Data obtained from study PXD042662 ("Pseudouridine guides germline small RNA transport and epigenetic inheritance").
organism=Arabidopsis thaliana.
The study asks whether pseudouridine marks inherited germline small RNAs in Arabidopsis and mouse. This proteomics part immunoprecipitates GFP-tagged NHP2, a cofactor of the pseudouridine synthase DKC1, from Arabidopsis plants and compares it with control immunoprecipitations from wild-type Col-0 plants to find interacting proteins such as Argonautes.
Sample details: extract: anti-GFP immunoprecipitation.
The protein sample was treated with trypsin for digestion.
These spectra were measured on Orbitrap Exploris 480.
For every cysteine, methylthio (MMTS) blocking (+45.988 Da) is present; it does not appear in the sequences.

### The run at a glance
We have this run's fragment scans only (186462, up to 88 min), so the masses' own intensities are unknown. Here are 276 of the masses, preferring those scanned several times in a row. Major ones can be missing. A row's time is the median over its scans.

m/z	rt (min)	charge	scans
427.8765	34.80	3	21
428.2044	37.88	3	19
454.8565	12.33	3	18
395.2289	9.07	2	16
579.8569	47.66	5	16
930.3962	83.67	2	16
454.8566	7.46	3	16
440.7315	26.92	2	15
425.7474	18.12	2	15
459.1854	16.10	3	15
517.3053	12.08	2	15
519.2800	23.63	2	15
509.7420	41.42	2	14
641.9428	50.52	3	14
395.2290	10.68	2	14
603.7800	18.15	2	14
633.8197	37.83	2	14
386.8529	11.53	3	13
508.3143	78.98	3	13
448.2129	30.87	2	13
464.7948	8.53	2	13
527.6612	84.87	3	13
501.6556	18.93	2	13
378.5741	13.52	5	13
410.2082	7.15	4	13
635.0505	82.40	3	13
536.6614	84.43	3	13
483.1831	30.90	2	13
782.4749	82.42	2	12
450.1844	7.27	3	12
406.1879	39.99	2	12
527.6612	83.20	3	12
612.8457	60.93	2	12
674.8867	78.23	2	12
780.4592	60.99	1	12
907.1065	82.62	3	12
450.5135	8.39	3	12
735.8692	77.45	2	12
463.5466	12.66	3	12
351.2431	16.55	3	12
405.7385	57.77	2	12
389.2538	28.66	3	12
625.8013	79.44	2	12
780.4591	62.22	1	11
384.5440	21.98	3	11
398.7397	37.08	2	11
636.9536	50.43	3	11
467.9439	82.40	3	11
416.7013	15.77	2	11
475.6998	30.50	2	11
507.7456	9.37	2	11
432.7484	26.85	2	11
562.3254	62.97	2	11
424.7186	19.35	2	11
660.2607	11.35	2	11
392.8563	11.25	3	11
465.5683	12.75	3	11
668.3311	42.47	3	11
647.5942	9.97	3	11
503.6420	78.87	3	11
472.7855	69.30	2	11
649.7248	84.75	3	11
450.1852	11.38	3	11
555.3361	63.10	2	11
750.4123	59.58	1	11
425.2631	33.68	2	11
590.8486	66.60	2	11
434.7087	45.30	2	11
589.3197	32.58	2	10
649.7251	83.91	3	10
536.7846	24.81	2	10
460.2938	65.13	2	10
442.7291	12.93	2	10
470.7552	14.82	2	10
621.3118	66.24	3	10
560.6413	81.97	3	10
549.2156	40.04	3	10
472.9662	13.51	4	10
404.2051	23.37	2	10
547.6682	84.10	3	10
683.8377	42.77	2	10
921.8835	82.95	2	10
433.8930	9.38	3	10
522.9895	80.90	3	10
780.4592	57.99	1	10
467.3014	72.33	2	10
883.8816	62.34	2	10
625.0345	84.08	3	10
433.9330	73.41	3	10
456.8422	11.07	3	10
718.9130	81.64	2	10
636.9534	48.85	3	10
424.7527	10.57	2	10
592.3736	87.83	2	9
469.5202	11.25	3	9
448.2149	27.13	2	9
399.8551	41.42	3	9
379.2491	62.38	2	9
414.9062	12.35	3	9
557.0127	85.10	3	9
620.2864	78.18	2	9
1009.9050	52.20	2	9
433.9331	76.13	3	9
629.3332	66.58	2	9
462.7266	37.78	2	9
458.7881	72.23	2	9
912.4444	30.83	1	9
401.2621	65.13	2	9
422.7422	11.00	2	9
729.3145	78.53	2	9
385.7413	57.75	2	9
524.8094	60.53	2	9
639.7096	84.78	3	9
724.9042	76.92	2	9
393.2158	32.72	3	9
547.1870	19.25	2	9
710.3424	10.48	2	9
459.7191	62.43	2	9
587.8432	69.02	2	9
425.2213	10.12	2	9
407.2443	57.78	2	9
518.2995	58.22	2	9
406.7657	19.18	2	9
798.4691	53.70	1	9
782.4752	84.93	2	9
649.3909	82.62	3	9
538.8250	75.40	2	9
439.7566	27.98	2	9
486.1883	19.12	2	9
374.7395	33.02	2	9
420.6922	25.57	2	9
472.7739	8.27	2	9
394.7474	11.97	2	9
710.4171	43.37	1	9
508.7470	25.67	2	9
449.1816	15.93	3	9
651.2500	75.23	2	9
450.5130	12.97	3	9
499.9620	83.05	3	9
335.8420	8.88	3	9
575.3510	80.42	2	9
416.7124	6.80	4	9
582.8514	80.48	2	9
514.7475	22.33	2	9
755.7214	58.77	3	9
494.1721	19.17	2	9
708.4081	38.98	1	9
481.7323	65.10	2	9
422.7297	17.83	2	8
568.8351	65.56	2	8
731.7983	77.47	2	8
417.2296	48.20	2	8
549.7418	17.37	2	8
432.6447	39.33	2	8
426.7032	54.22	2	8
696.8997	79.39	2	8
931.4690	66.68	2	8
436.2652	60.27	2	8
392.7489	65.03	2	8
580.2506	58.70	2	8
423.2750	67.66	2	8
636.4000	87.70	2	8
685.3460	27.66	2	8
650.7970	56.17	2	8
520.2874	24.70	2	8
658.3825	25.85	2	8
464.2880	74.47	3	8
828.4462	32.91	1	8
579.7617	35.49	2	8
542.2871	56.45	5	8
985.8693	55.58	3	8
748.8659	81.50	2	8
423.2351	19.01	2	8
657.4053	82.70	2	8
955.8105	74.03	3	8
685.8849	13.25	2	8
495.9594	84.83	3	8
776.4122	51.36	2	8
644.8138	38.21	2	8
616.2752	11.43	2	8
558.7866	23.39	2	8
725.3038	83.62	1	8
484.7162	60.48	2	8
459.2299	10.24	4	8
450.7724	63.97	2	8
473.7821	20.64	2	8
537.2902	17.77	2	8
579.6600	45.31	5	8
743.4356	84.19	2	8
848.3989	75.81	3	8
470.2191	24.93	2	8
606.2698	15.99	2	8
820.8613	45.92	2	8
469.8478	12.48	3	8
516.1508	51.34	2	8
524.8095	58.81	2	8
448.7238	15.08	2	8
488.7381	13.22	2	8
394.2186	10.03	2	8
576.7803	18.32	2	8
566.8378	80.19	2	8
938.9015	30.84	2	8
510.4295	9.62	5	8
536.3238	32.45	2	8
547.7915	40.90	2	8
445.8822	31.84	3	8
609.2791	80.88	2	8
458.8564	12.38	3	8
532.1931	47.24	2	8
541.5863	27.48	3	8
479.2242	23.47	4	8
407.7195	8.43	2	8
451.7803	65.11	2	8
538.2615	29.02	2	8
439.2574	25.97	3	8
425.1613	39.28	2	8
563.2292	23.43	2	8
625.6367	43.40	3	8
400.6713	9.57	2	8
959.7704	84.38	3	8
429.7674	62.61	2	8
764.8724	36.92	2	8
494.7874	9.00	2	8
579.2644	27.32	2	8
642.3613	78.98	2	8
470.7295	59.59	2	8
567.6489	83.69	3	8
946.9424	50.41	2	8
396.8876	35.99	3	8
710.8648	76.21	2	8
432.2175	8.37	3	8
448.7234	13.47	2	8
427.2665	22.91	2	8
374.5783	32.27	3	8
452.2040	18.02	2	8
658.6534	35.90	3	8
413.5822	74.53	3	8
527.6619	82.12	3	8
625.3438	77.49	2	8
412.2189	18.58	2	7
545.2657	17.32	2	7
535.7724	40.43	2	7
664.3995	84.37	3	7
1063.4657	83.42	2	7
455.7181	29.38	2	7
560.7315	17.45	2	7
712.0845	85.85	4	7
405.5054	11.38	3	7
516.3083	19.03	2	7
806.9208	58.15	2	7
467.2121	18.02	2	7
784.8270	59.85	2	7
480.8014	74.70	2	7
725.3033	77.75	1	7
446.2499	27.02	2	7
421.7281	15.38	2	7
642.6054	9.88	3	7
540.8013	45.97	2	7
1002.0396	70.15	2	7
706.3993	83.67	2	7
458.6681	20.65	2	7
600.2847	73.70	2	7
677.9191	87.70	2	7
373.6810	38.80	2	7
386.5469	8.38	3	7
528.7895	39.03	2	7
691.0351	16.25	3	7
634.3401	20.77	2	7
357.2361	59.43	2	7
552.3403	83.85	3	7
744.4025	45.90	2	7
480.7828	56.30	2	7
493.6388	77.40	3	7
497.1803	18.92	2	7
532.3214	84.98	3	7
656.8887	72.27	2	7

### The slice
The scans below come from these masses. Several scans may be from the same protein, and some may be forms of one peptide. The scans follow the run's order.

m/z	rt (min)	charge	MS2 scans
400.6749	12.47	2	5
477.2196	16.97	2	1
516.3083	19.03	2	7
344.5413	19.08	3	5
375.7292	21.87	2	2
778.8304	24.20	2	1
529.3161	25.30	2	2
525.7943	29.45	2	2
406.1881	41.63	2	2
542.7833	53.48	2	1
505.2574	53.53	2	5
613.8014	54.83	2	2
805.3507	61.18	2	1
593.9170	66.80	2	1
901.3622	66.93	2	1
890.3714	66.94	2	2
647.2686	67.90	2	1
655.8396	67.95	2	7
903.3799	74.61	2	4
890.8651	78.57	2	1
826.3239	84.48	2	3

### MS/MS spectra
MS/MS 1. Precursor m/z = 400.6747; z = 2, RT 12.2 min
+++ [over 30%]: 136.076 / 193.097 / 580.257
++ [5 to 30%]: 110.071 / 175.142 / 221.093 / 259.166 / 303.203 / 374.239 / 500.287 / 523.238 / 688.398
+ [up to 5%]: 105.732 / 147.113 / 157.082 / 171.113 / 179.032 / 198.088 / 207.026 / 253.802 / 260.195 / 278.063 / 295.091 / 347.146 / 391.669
Shortlist: none found

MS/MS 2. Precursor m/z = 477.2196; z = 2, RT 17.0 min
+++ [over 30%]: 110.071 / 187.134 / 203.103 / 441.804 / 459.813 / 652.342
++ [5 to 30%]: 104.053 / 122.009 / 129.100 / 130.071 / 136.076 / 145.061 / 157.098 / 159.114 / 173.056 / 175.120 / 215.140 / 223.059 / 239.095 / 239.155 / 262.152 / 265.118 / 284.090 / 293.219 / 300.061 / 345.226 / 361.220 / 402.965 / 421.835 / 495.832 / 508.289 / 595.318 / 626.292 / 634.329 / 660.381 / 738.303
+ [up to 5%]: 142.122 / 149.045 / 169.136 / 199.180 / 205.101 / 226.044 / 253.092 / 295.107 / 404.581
Shortlist:
  DGEGSFVSR (confidence 0.99)
Interpreted peaks: y1 at 175.120, y2 at 262.152, y3 at 361.220, y4 at 508.289, y5 at 595.318, y6 at 652.342, b2 at 173.056, y6-H2O at 634.329, b3-H2O at 284.090, a2 at 145.061

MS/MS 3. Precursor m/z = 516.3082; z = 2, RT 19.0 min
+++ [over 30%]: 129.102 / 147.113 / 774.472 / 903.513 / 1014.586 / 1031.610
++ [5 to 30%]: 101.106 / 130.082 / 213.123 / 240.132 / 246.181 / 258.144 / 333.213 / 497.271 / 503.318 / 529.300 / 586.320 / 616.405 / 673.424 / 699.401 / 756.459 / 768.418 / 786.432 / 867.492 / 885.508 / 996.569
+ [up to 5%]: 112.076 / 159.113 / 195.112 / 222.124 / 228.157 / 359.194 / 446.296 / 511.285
Shortlist:
  KETGLGLSVK (confidence 0.99)
Interpreted peaks: y1 at 147.113, y2 at 246.181, y3 at 333.213, y4 at 446.296, y5 at 503.318, y6 at 616.405, y7 at 673.424, y8 at 774.472, y9 at 903.513, b2 at 258.144, b3 at 359.194, b5 at 529.300, b6 at 586.320, b7 at 699.401, b8 at 786.432, b9 at 885.508, y1-H2O at 129.102, y8-H2O at 756.459, b2-H2O at 240.132, b5-H2O at 511.285, b8-H2O at 768.418, b9-H2O at 867.492, a1 at 101.106, parent at 1031.610

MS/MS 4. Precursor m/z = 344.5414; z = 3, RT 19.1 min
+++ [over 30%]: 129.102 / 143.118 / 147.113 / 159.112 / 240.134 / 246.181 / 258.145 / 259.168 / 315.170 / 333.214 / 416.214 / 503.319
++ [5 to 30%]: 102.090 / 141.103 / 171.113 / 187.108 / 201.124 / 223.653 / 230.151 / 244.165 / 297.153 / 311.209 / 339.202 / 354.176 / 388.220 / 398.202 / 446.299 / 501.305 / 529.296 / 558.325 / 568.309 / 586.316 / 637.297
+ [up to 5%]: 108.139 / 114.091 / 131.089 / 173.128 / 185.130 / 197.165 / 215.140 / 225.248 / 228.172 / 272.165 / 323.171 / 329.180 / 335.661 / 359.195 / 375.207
The same neutral mass as scan 3, in a different charge state and at about the same time. The peaks in common include that scan's b3, b5, b6, y1, y2, y3, y4 and y5.
Shortlist:
  KETGLGLSVK (confidence 0.99)
Interpreted peaks: y1 at 147.113, y2 at 246.181, y3 at 333.214, y4 at 446.299, y4(2+) at 223.653, y5 at 503.319, b2 at 258.145, b3 at 359.195, b4 at 416.214, b5 at 529.296, b6 at 586.316, y1-H2O at 129.102, y2-H2O at 228.172, y4-NH3(2+) at 215.140, b2-H2O at 240.134, b4-H2O at 398.202, b6-H2O at 568.309, a2 at 230.151, a4 at 388.220, a5 at 501.305, a6 at 558.325, int GL-CO at 143.118, int SV-CO at 159.112, int GL at 171.113, int LS-CO at 173.128, int SV at 187.108, int LS at 201.124, int TGLG at 329.180

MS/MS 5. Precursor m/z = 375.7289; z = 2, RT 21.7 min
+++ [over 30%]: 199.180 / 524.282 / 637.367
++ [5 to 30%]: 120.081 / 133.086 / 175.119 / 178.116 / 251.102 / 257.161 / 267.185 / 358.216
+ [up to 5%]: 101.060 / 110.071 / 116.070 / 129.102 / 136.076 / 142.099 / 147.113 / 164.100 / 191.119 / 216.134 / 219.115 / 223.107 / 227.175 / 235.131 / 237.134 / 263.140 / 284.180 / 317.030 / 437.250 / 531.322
Shortlist:
  ILTGLHP (confidence 0.65)
  something else (confidence 0.35)
Interpreted peaks: y1 at 116.070, y5 at 524.282, y6 at 637.367, b2 at 227.175, a2 at 199.180, H immonium at 110.071

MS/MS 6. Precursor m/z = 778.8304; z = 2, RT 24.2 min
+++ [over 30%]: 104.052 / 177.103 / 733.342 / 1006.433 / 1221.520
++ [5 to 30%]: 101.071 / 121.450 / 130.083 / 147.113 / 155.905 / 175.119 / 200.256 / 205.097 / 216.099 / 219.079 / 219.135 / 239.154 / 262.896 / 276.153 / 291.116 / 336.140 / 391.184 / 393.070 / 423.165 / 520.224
Shortlist:
  GFMSQGSEGGVEDEK (confidence 0.99)
Interpreted peaks: y1 at 147.113, y2 at 276.153, y3 at 391.184, y4 at 520.224, y7 at 733.342, y10 at 1006.433, y12 at 1221.520, b2 at 205.097, b3 at 336.140, b4 at 423.165, a2 at 177.103, int SQ at 216.099, int MS at 219.079, Q immonium at 101.071, M immonium at 104.052

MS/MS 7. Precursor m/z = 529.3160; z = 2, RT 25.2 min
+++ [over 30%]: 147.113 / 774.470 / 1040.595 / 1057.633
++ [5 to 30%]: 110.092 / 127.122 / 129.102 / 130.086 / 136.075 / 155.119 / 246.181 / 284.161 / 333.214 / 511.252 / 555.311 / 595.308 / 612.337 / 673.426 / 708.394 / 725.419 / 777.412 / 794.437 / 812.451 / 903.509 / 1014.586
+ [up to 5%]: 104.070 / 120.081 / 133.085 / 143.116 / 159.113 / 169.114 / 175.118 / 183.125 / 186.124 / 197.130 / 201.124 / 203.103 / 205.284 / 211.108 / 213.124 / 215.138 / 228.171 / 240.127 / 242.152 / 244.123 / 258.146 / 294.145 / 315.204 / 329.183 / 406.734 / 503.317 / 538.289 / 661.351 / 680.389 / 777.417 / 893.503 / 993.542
Against scan 4, the neutral mass is about 26.02 Da heavier. The peaks in common include that scan's y1, y2, y3 and y5. Moved by the same mass: scan 4's b2 to 284.161, b5 to 555.311, b6 to 612.337.
Shortlist:
  (+26)-KETGLGLSVK (confidence 0.90)
Interpreted peaks: y1 at 147.113, y2 at 246.181, y3 at 333.214, y5 at 503.317, y7 at 673.426, y8 at 774.470, y9 at 903.509, b1 at 155.119, b2 at 284.161, b5 at 555.311, b6 at 612.337, b7 at 725.419, b8 at 812.451, b8(2+) at 406.734, y1-H2O at 129.102, y1-NH3 at 130.086, y2-H2O at 228.171, y3-H2O at 315.204, b5-NH3 at 538.289, b6-NH3 at 595.308, b7-NH3 at 708.394, b8-H2O at 794.437, b9-H2O at 893.503, a1 at 127.122, int LS at 201.124, int GLS at 258.146, int TGLG at 329.183

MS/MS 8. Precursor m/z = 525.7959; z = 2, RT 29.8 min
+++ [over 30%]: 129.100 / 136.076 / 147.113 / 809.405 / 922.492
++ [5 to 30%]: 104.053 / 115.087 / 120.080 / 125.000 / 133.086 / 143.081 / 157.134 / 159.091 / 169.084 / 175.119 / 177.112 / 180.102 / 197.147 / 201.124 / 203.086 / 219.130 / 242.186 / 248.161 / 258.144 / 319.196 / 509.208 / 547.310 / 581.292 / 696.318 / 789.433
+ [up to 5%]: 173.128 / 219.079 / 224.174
Shortlist:
  KLIDFDATK (confidence 0.99)
Interpreted peaks: y1 at 147.113, y2 at 248.161, y3 at 319.196, y5 at 581.292, y6 at 696.318, y7 at 809.405, y8 at 922.492, b2 at 242.186, b2-H2O at 224.174, F immonium at 120.080

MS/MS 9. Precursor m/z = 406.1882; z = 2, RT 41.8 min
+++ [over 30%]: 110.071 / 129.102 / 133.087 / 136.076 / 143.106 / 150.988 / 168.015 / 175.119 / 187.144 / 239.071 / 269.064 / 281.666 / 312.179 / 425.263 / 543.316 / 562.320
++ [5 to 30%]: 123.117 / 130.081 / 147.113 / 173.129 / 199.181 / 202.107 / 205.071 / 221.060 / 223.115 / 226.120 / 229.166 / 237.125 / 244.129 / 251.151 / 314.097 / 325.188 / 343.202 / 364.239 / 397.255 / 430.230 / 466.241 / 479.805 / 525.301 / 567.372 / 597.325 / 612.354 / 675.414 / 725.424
Shortlist:
  DKVSLTC (confidence 0.98)
Interpreted peaks: y1 at 168.015, y2 at 269.064, b2 at 244.129, b3 at 343.202, b4 at 430.230, b5 at 543.316, b2-H2O at 226.120, b3-H2O at 325.188, b5-H2O at 525.301

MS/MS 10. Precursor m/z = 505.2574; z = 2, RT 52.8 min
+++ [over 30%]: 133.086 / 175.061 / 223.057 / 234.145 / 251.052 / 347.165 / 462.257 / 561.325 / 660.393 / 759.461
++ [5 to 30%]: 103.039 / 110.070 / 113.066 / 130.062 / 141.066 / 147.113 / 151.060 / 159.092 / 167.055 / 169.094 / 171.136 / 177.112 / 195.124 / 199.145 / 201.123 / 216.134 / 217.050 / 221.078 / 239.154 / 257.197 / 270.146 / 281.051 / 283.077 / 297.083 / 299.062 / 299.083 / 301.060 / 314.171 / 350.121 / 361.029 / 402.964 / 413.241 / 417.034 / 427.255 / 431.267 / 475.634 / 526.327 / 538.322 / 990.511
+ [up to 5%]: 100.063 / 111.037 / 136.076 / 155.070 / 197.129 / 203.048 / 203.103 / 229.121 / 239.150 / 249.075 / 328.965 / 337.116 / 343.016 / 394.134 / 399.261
Shortlist:
  TCVVVDISK (confidence 0.99)
Interpreted peaks: y1 at 147.113, y2 at 234.145, y4 at 462.257, y5 at 561.325, y6 at 660.393, y7 at 759.461, b2 at 251.052, b3 at 350.121, y2-H2O at 216.134, a2 at 223.057, int VV at 199.145, int IS at 201.123, int DI at 229.121, int VVD at 314.171, int VVVD at 413.241, int VVDI at 427.255

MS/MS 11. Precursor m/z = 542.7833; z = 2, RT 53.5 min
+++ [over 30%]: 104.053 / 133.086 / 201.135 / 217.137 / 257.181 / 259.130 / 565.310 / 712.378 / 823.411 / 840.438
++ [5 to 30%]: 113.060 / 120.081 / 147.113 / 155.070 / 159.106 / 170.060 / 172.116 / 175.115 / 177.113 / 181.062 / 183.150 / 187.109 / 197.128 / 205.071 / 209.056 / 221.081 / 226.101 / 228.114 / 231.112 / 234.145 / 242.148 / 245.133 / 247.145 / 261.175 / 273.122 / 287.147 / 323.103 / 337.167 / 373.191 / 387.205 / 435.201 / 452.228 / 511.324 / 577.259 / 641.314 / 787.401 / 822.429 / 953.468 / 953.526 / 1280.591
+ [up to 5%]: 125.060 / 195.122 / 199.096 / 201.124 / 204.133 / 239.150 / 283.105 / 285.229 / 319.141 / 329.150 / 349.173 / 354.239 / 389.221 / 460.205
Shortlist:
  MLQFINYR (confidence 0.99)
Interpreted peaks: y3 at 452.228, y4 at 565.310, y5 at 712.378, y6 at 840.438, y7 at 953.526, b2 at 245.133, b3 at 373.191, y3-NH3 at 435.201, y6-NH3 at 823.411, a2 at 217.137, int LQF at 389.221, M immonium at 104.053, F immonium at 120.081

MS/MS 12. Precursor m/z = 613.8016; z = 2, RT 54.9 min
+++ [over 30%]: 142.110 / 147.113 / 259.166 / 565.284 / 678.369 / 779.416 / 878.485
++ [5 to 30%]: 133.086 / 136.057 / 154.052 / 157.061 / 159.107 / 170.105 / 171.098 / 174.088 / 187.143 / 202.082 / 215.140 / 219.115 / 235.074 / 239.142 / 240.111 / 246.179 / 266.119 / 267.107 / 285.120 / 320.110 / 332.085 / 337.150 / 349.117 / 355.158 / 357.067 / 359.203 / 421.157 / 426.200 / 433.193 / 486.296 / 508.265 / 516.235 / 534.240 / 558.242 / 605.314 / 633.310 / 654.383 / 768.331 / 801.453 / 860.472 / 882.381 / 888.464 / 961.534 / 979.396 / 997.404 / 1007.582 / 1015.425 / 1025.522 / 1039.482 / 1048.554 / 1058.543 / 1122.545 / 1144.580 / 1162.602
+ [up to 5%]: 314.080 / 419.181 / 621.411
Shortlist:
  NSM(ox)VTLGCLVK (confidence 0.99)
Interpreted peaks: y1 at 147.113, y2 at 246.179, y4 at 508.265, y5 at 565.284, y6 at 678.369, y7 at 779.416, y8 at 878.485, y9 at 1025.522, b2 at 202.082, b3 at 349.117, y8-H2O at 860.472, y10-CH4SO at 1048.554, b3-CH4SO at 285.120, a2 at 174.088, int TL-CO at 187.143, int TL at 215.140, int SM(ox) at 235.074, int LGC at 320.110, int GCLV at 419.181, int TLGC at 421.157, int LGCL at 433.193

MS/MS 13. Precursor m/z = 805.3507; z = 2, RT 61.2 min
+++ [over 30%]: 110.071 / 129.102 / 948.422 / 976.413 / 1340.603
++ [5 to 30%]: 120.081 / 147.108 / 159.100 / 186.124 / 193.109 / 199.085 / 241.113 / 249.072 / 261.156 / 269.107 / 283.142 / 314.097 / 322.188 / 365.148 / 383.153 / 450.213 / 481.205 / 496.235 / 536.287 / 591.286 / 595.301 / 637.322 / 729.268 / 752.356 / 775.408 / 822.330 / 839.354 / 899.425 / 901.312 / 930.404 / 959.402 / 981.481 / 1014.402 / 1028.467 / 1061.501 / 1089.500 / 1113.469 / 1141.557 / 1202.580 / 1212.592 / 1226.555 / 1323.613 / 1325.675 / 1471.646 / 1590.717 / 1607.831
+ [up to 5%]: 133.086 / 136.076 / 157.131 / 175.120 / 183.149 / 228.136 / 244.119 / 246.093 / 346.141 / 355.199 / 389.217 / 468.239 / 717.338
Shortlist:
  HMNLVLGDCEEFR isolated at M+1 (confidence 0.99)
Interpreted peaks: y1 at 175.120, y2 at 322.188, y5 at 729.268, y7 at 901.312, y8 at 1014.402, y9 at 1113.469, y10 at 1226.555, y11 at 1340.603, y12 at 1471.646, b2 at 269.107, b3 at 383.153, b4 at 496.235, b5 at 595.301, a2 at 241.113, a4 at 468.239, H immonium at 110.071, F immonium at 120.081

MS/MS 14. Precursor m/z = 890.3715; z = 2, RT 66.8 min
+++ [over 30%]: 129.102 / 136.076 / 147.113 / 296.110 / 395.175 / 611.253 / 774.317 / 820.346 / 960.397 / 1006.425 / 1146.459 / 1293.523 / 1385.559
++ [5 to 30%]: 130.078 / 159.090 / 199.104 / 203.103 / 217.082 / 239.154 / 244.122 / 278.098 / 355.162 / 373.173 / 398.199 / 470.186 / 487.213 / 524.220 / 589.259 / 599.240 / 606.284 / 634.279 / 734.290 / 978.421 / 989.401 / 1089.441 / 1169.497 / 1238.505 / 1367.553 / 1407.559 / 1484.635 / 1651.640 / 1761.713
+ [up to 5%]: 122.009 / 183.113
Shortlist:
  KDENFGEWYSEVCK (confidence 0.99)
Interpreted peaks: y1 at 147.113, y2 at 296.110, y3 at 395.175, y4 at 524.220, y5 at 611.253, y6 at 774.317, y7 at 960.397, y8 at 1089.441, y9 at 1146.459, y10 at 1293.523, y11 at 1407.559, y13 at 1651.640, b3 at 373.173, b4 at 487.213, b5 at 634.279, b7 at 820.346, b8 at 1006.425, b9 at 1169.497, b11 at 1385.559, b12 at 1484.635, y1-H2O at 129.102, y2-H2O at 278.098, b3-H2O at 355.162, b4-NH3 at 470.186, b8-NH3 at 989.401, b10-H2O at 1238.505, b11-H2O at 1367.553, a5 at 606.284, int SE at 217.082, Y immonium at 136.076, W immonium at 159.090

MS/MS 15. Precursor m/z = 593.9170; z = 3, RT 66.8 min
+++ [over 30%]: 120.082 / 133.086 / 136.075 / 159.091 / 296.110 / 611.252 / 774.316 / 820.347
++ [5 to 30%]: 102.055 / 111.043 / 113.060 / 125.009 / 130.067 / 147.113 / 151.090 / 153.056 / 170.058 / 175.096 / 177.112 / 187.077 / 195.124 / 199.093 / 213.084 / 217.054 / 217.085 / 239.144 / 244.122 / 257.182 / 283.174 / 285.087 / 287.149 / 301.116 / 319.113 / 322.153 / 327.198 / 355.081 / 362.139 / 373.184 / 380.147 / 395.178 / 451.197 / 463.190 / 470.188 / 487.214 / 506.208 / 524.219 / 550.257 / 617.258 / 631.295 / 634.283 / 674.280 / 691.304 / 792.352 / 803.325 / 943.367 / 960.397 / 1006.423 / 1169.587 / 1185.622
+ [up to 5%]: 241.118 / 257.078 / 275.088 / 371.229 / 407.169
The same neutral mass as scan 14, in a different charge state and at about the same time. Shared peaks include scan 14's b8, y1, y2, y3, y4, y5, y6 and y7.
Shortlist:
  KDENFGEWYSEVCK (confidence 0.99)
Interpreted peaks: y1 at 147.113, y2 at 296.110, y3 at 395.178, y4 at 524.219, y5 at 611.252, y6 at 774.316, y7 at 960.397, b4 at 487.214, b5 at 634.283, b6 at 691.304, b7 at 820.347, b8 at 1006.423, y4-H2O at 506.208, y7-NH3 at 943.367, b4-NH3 at 470.188, b5-NH3 at 617.258, b6-NH3 at 674.280, b7-NH3 at 803.325, a7 at 792.352, int YSE at 380.147, E immonium at 102.055, F immonium at 120.082, Y immonium at 136.075, W immonium at 159.091

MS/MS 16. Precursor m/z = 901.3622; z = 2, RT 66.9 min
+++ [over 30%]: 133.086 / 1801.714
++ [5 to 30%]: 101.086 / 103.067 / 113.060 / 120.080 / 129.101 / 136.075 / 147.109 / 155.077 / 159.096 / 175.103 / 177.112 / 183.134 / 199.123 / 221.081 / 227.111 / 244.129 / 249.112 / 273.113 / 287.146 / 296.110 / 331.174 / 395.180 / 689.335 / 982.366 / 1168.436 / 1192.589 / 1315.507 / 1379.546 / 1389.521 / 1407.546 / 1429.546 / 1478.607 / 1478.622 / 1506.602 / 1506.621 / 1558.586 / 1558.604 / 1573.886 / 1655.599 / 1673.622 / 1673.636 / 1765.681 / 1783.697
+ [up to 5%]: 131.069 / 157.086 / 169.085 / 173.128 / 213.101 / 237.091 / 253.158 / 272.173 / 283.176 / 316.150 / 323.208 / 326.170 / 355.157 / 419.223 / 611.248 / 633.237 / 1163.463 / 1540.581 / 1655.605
Relative to scan 15, this peptide measures about 21.98 Da heavier. Shared peaks include that scan's y2 and y3. Moved by the same mass: that scan's y5 to 633.237, y7 to 982.366.
Shortlist:
  KDENFGEWYSEVCK with a sodium ion in place of a proton (+21.982 Da); the site is not settled (confidence 0.90)
Interpreted peaks: y2 at 296.110, y3 at 395.180, y5 at 633.237, y7 at 982.366, y9 at 1168.436, y10 at 1315.507, y11 at 1429.546, y12 at 1558.604, y13 at 1673.622, b2 at 244.129, b11 at 1407.546, b12 at 1506.621, b13 at 1655.605, y1-H2O at 129.101, y12-H2O at 1540.581, b3-H2O at 355.157, b11-H2O at 1389.521, a11 at 1379.546, a12 at 1478.622, parent at 1801.714, F immonium at 120.080, Y immonium at 136.075

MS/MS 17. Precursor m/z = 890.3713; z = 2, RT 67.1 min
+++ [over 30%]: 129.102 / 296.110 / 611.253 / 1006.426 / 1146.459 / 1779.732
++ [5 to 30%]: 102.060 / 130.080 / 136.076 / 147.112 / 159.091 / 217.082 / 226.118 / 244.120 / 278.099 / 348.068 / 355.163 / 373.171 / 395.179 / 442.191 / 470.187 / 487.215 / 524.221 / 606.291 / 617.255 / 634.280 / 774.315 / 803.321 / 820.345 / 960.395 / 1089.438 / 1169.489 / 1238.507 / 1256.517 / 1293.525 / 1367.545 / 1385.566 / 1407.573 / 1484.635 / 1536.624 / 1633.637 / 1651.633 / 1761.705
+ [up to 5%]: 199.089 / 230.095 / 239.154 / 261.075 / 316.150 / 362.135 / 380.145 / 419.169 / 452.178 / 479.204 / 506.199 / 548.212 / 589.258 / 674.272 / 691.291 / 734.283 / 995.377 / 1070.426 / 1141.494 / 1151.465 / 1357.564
Same precursor as scan 14 and at about the same time. The peaks in common include scan 14's y5, y6, y7, y8, y9, y10, y11 and y13.
Shortlist:
  KDENFGEWYSEVCK (confidence 0.99)
Interpreted peaks: y1 at 147.112, y2 at 296.110, y3 at 395.179, y4 at 524.221, y5 at 611.253, y6 at 774.315, y7 at 960.395, y8 at 1089.438, y9 at 1146.459, y10 at 1293.525, y11 at 1407.573, y12 at 1536.624, y13 at 1651.633, b3 at 373.171, b4 at 487.215, b5 at 634.280, b7 at 820.345, b8 at 1006.426, b9 at 1169.489, b10 at 1256.517, b11 at 1385.566, b12 at 1484.635, b13 at 1633.637, y1-H2O at 129.102, y2-H2O at 278.099, b2-H2O at 226.118, b3-H2O at 355.163, b4-NH3 at 470.187, b5-NH3 at 617.255, b6-NH3 at 674.272, b7-NH3 at 803.321, b10-H2O at 1238.507, b11-H2O at 1367.545, a5 at 606.291, a9 at 1141.494, a11 at 1357.564, parent at 1779.732, int SE at 217.082, int SEV at 316.150, int YSE-H2O at 362.135, int YSE at 380.145, Y immonium at 136.076, W immonium at 159.091

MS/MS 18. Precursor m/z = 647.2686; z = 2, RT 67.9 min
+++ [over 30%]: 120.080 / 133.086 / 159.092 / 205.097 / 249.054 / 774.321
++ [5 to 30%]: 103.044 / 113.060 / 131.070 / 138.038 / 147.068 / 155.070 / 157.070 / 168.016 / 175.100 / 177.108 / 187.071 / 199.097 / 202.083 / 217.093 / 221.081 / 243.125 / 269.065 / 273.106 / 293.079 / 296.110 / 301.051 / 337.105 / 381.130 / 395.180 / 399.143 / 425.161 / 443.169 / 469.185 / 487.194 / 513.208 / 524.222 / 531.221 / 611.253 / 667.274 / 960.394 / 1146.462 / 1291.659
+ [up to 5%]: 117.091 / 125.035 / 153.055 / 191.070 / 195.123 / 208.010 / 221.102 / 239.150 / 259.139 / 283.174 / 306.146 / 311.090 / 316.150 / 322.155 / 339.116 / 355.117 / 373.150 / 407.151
Relative to scan 17, the neutral mass is about 486.21 Da lighter. Shared peaks include scan 17's y2, y3, y4, y5, y6, y7 and y9.
Shortlist:
  FGEWYSEVCK (confidence 0.99)
Interpreted peaks: y2 at 296.110, y3 at 395.180, y4 at 524.222, y5 at 611.253, y6 at 774.321, y7 at 960.394, y9 at 1146.462, b2 at 205.097, a3 at 306.146, int SEV at 316.150, int GEW at 373.150, F immonium at 120.080, W immonium at 159.092

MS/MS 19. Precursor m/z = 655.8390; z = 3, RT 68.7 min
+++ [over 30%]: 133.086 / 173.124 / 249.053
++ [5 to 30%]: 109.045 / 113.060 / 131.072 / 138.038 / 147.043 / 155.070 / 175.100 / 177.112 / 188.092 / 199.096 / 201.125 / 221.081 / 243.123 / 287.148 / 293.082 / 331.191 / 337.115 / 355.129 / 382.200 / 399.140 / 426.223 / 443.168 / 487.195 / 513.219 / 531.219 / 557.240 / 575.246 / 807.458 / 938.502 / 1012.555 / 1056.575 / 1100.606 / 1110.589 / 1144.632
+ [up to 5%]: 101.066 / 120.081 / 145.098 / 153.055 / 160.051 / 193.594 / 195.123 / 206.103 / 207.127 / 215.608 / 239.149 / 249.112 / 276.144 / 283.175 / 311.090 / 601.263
Shortlist: unknown

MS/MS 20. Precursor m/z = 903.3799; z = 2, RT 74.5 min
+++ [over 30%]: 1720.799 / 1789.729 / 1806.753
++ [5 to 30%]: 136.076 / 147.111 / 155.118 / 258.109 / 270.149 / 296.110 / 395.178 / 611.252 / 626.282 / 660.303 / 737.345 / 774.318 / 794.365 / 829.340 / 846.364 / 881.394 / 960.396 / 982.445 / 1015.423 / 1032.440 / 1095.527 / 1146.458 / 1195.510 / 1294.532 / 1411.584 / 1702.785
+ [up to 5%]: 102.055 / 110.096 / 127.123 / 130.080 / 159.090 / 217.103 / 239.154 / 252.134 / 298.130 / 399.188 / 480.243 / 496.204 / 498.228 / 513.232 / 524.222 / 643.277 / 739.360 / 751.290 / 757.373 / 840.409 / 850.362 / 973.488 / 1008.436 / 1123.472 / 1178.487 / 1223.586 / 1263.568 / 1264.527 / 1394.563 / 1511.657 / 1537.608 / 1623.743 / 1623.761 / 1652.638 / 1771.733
Relative to scan 15, this peptide measures about 26.02 Da heavier. The peaks in common include scan 15's y1, y2, y3, y4, y5, y6 and y7. Shifted by that mass: scan 15's b4 to 513.232, b5 to 660.303, b7 to 846.364, b8 to 1032.440.
Shortlist:
  (+26)-KDENFGEWYSEVCK (confidence 0.90)
Interpreted peaks: y1 at 147.111, y2 at 296.110, y3 at 395.178, y4 at 524.222, y5 at 611.252, y6 at 774.318, y7 at 960.396, y9 at 1146.458, b1 at 155.118, b2 at 270.149, b3 at 399.188, b4 at 513.232, b5 at 660.303, b7 at 846.364, b8 at 1032.440, b9 at 1195.510, b11 at 1411.584, b2-H2O at 252.134, b4-NH3 at 496.204, b5-NH3 at 643.277, b7-NH3 at 829.340, b8-NH3 at 1015.423, b9-NH3 at 1178.487, b10-H2O at 1264.527, b11-NH3 at 1394.563, a1 at 127.123, E immonium at 102.055, Y immonium at 136.076, W immonium at 159.090

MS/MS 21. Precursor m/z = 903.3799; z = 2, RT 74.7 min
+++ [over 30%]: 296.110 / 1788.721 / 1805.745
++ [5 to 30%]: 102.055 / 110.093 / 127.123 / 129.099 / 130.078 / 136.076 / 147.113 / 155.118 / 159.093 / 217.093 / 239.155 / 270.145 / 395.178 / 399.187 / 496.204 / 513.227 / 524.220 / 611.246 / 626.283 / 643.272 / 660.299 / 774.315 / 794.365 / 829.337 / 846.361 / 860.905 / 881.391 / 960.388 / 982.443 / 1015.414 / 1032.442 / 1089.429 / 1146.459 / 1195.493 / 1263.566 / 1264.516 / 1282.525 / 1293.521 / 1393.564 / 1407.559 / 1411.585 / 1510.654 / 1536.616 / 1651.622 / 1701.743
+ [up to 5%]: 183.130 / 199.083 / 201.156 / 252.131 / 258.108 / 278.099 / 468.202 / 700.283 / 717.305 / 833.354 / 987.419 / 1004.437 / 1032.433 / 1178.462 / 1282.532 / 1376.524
Same precursor as scan 20 and at about the same time. Shared peaks include scan 20's y1, y2, y3, y4, y5, y6, y7 and y9.
Shortlist:
  (+26)-KDENFGEWYSEVCK (confidence 0.90)
Interpreted peaks: y1 at 147.113, y2 at 296.110, y3 at 395.178, y4 at 524.220, y5 at 611.246, y6 at 774.315, y7 at 960.388, y8 at 1089.429, y9 at 1146.459, y10 at 1293.521, y11 at 1407.559, y12 at 1536.616, y13 at 1651.622, b1 at 155.118, b2 at 270.145, b3 at 399.187, b4 at 513.227, b5 at 660.299, b7 at 846.361, b8 at 1032.442, b9 at 1195.493, b10 at 1282.532, b11 at 1411.585, b12 at 1510.654, y2-H2O at 278.099, b2-H2O at 252.131, b4-NH3 at 496.204, b5-NH3 at 643.272, b6-NH3 at 700.283, b7-NH3 at 829.337, b8-NH3 at 1015.414, b9-NH3 at 1178.462, b10-H2O at 1264.516, b11-H2O at 1393.564, a1 at 127.123, parent at 1805.745, E immonium at 102.055, Y immonium at 136.076, W immonium at 159.093

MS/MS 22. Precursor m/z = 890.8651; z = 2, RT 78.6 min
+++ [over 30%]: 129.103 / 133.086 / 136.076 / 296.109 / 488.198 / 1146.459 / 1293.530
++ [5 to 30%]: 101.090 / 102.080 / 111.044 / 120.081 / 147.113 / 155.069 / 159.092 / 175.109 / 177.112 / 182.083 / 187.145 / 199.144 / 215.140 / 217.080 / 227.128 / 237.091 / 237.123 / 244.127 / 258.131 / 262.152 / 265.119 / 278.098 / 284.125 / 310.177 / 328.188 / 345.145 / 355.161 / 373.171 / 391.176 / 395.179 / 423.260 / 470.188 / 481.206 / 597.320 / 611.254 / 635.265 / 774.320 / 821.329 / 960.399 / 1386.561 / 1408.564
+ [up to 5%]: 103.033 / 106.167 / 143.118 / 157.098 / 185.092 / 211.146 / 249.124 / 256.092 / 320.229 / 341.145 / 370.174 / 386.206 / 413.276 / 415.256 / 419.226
Compared with scan 15, the neutral mass is about 0.99 Da heavier. Shared peaks include scan 15's y1, y2, y3, y5, y6 and y7. Shifted by that mass: that scan's b4 to 488.198, b5 to 635.265, b7 to 821.329.
Shortlist:
  KDEN(deam)FGEWYSEVCK (confidence 0.99)
Interpreted peaks: y1 at 147.113, y2 at 296.109, y3 at 395.179, y5 at 611.254, y6 at 774.320, y7 at 960.399, y9 at 1146.459, y10 at 1293.530, y11 at 1408.564, b2 at 244.127, b3 at 373.171, b4 at 488.198, b5 at 635.265, b7 at 821.329, b11 at 1386.561, y1-H2O at 129.103, y2-H2O at 278.098, b3-H2O at 355.161, b4-H2O at 470.188, F immonium at 120.081, Y immonium at 136.076, W immonium at 159.092

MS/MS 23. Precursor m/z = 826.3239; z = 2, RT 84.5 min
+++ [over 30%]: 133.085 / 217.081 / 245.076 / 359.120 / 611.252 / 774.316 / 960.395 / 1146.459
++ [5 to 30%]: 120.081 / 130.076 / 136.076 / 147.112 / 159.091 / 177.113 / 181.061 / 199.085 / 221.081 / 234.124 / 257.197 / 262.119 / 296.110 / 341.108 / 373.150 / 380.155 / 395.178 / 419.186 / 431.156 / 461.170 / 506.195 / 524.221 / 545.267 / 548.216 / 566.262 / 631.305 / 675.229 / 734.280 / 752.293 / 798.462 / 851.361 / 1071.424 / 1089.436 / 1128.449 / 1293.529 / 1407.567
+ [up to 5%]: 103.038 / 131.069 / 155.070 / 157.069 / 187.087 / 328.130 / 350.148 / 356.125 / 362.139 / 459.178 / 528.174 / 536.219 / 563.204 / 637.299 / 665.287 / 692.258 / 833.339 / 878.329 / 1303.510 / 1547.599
Compared with scan 17, the neutral mass is about 128.09 Da lighter. Recurring here: scan 17's y4, y5, y6, y7, y8, y9, y10 and y11. Shifted by that mass: that scan's b3 to 245.076 (b2 here), b4 to 359.120 (b3 here), b7 to 692.258 (b6 here), b8 to 878.329 (b7 here).
Shortlist:
  DENFGEWYSEVCK (confidence 0.99)
Interpreted peaks: y1 at 147.112, y2 at 296.110, y3 at 395.178, y4 at 524.221, y5 at 611.252, y6 at 774.316, y7 at 960.395, y8 at 1089.436, y9 at 1146.459, y10 at 1293.529, y11 at 1407.567, b2 at 245.076, b3 at 359.120, b5 at 563.204, b6 at 692.258, b7 at 878.329, y8-H2O at 1071.424, y8-H2O(2+) at 536.219, b3-H2O at 341.108, b6-NH3 at 675.229, a2 at 217.081, int NF-CO at 234.124, int NF at 262.119, int WY at 350.148, int GEW at 373.150, F immonium at 120.081, Y immonium at 136.076, W immonium at 159.091

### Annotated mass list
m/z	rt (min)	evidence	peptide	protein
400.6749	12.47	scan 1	unknown	-
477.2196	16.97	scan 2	DGEGSFVSR	DNA-directed RNA polymerase subunit (Q8H1F8)
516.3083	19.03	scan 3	KETGLGLSVK	At3g62120
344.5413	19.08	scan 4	KETGLGLSVK	At3g62120
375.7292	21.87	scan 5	ILTGLHP (uncertain)	DNA-directed RNA polymerase subunit (Q8H1F8), if the peptide is right
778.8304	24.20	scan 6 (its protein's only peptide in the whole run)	GFMSQGSEGGVEDEK	Transmembrane protein (A0A5S9X0K8) (rests on one peptide)
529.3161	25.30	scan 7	(+26)-KETGLGLSVK	At3g62120
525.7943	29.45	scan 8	KLIDFDATK	GEBPL
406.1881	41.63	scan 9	DKVSLTC	-
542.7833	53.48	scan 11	MLQFINYR	Small nuclear ribonucleoprotein-associated protein (A0A384KCA8)
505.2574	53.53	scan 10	TCVVVDISK	-
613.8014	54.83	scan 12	NSM(ox)VTLGCLVK	-
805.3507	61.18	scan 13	HMNLVLGDCEEFR isolated at M+1	Small nuclear ribonucleoprotein-associated protein (A0A384KCA8)
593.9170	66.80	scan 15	KDENFGEWYSEVCK	At3g62120
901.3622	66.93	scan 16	KDENFGEWYSEVCK and a sodium ion in place of a proton (+21.982 Da), position not fixed by the fragments	At3g62120
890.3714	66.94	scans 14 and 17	KDENFGEWYSEVCK	At3g62120
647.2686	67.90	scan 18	FGEWYSEVCK	At3g62120
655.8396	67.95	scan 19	unknown	-
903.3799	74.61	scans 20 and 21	(+26)-KDENFGEWYSEVCK	At3g62120
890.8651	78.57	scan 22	KDEN(deam)FGEWYSEVCK	At3g62120
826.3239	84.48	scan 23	DENFGEWYSEVCK	At3g62120

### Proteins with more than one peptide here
- Scans 3, 4, 7, 14, 15, 16, 17, 18, 20, 21, 22 and 23: 4 peptides of Proline--tRNA ligase, cytoplasmic (At3g62120, Q9M1R2). These scans cover residues 44-67 of its 530 residues.
- Scans 11 and 13: 2 peptides of Small nuclear ribonucleoprotein-associated protein (At4g20440, A0A384KCA8). These scans cover residues 9-16 and 37-49 of its 257 residues.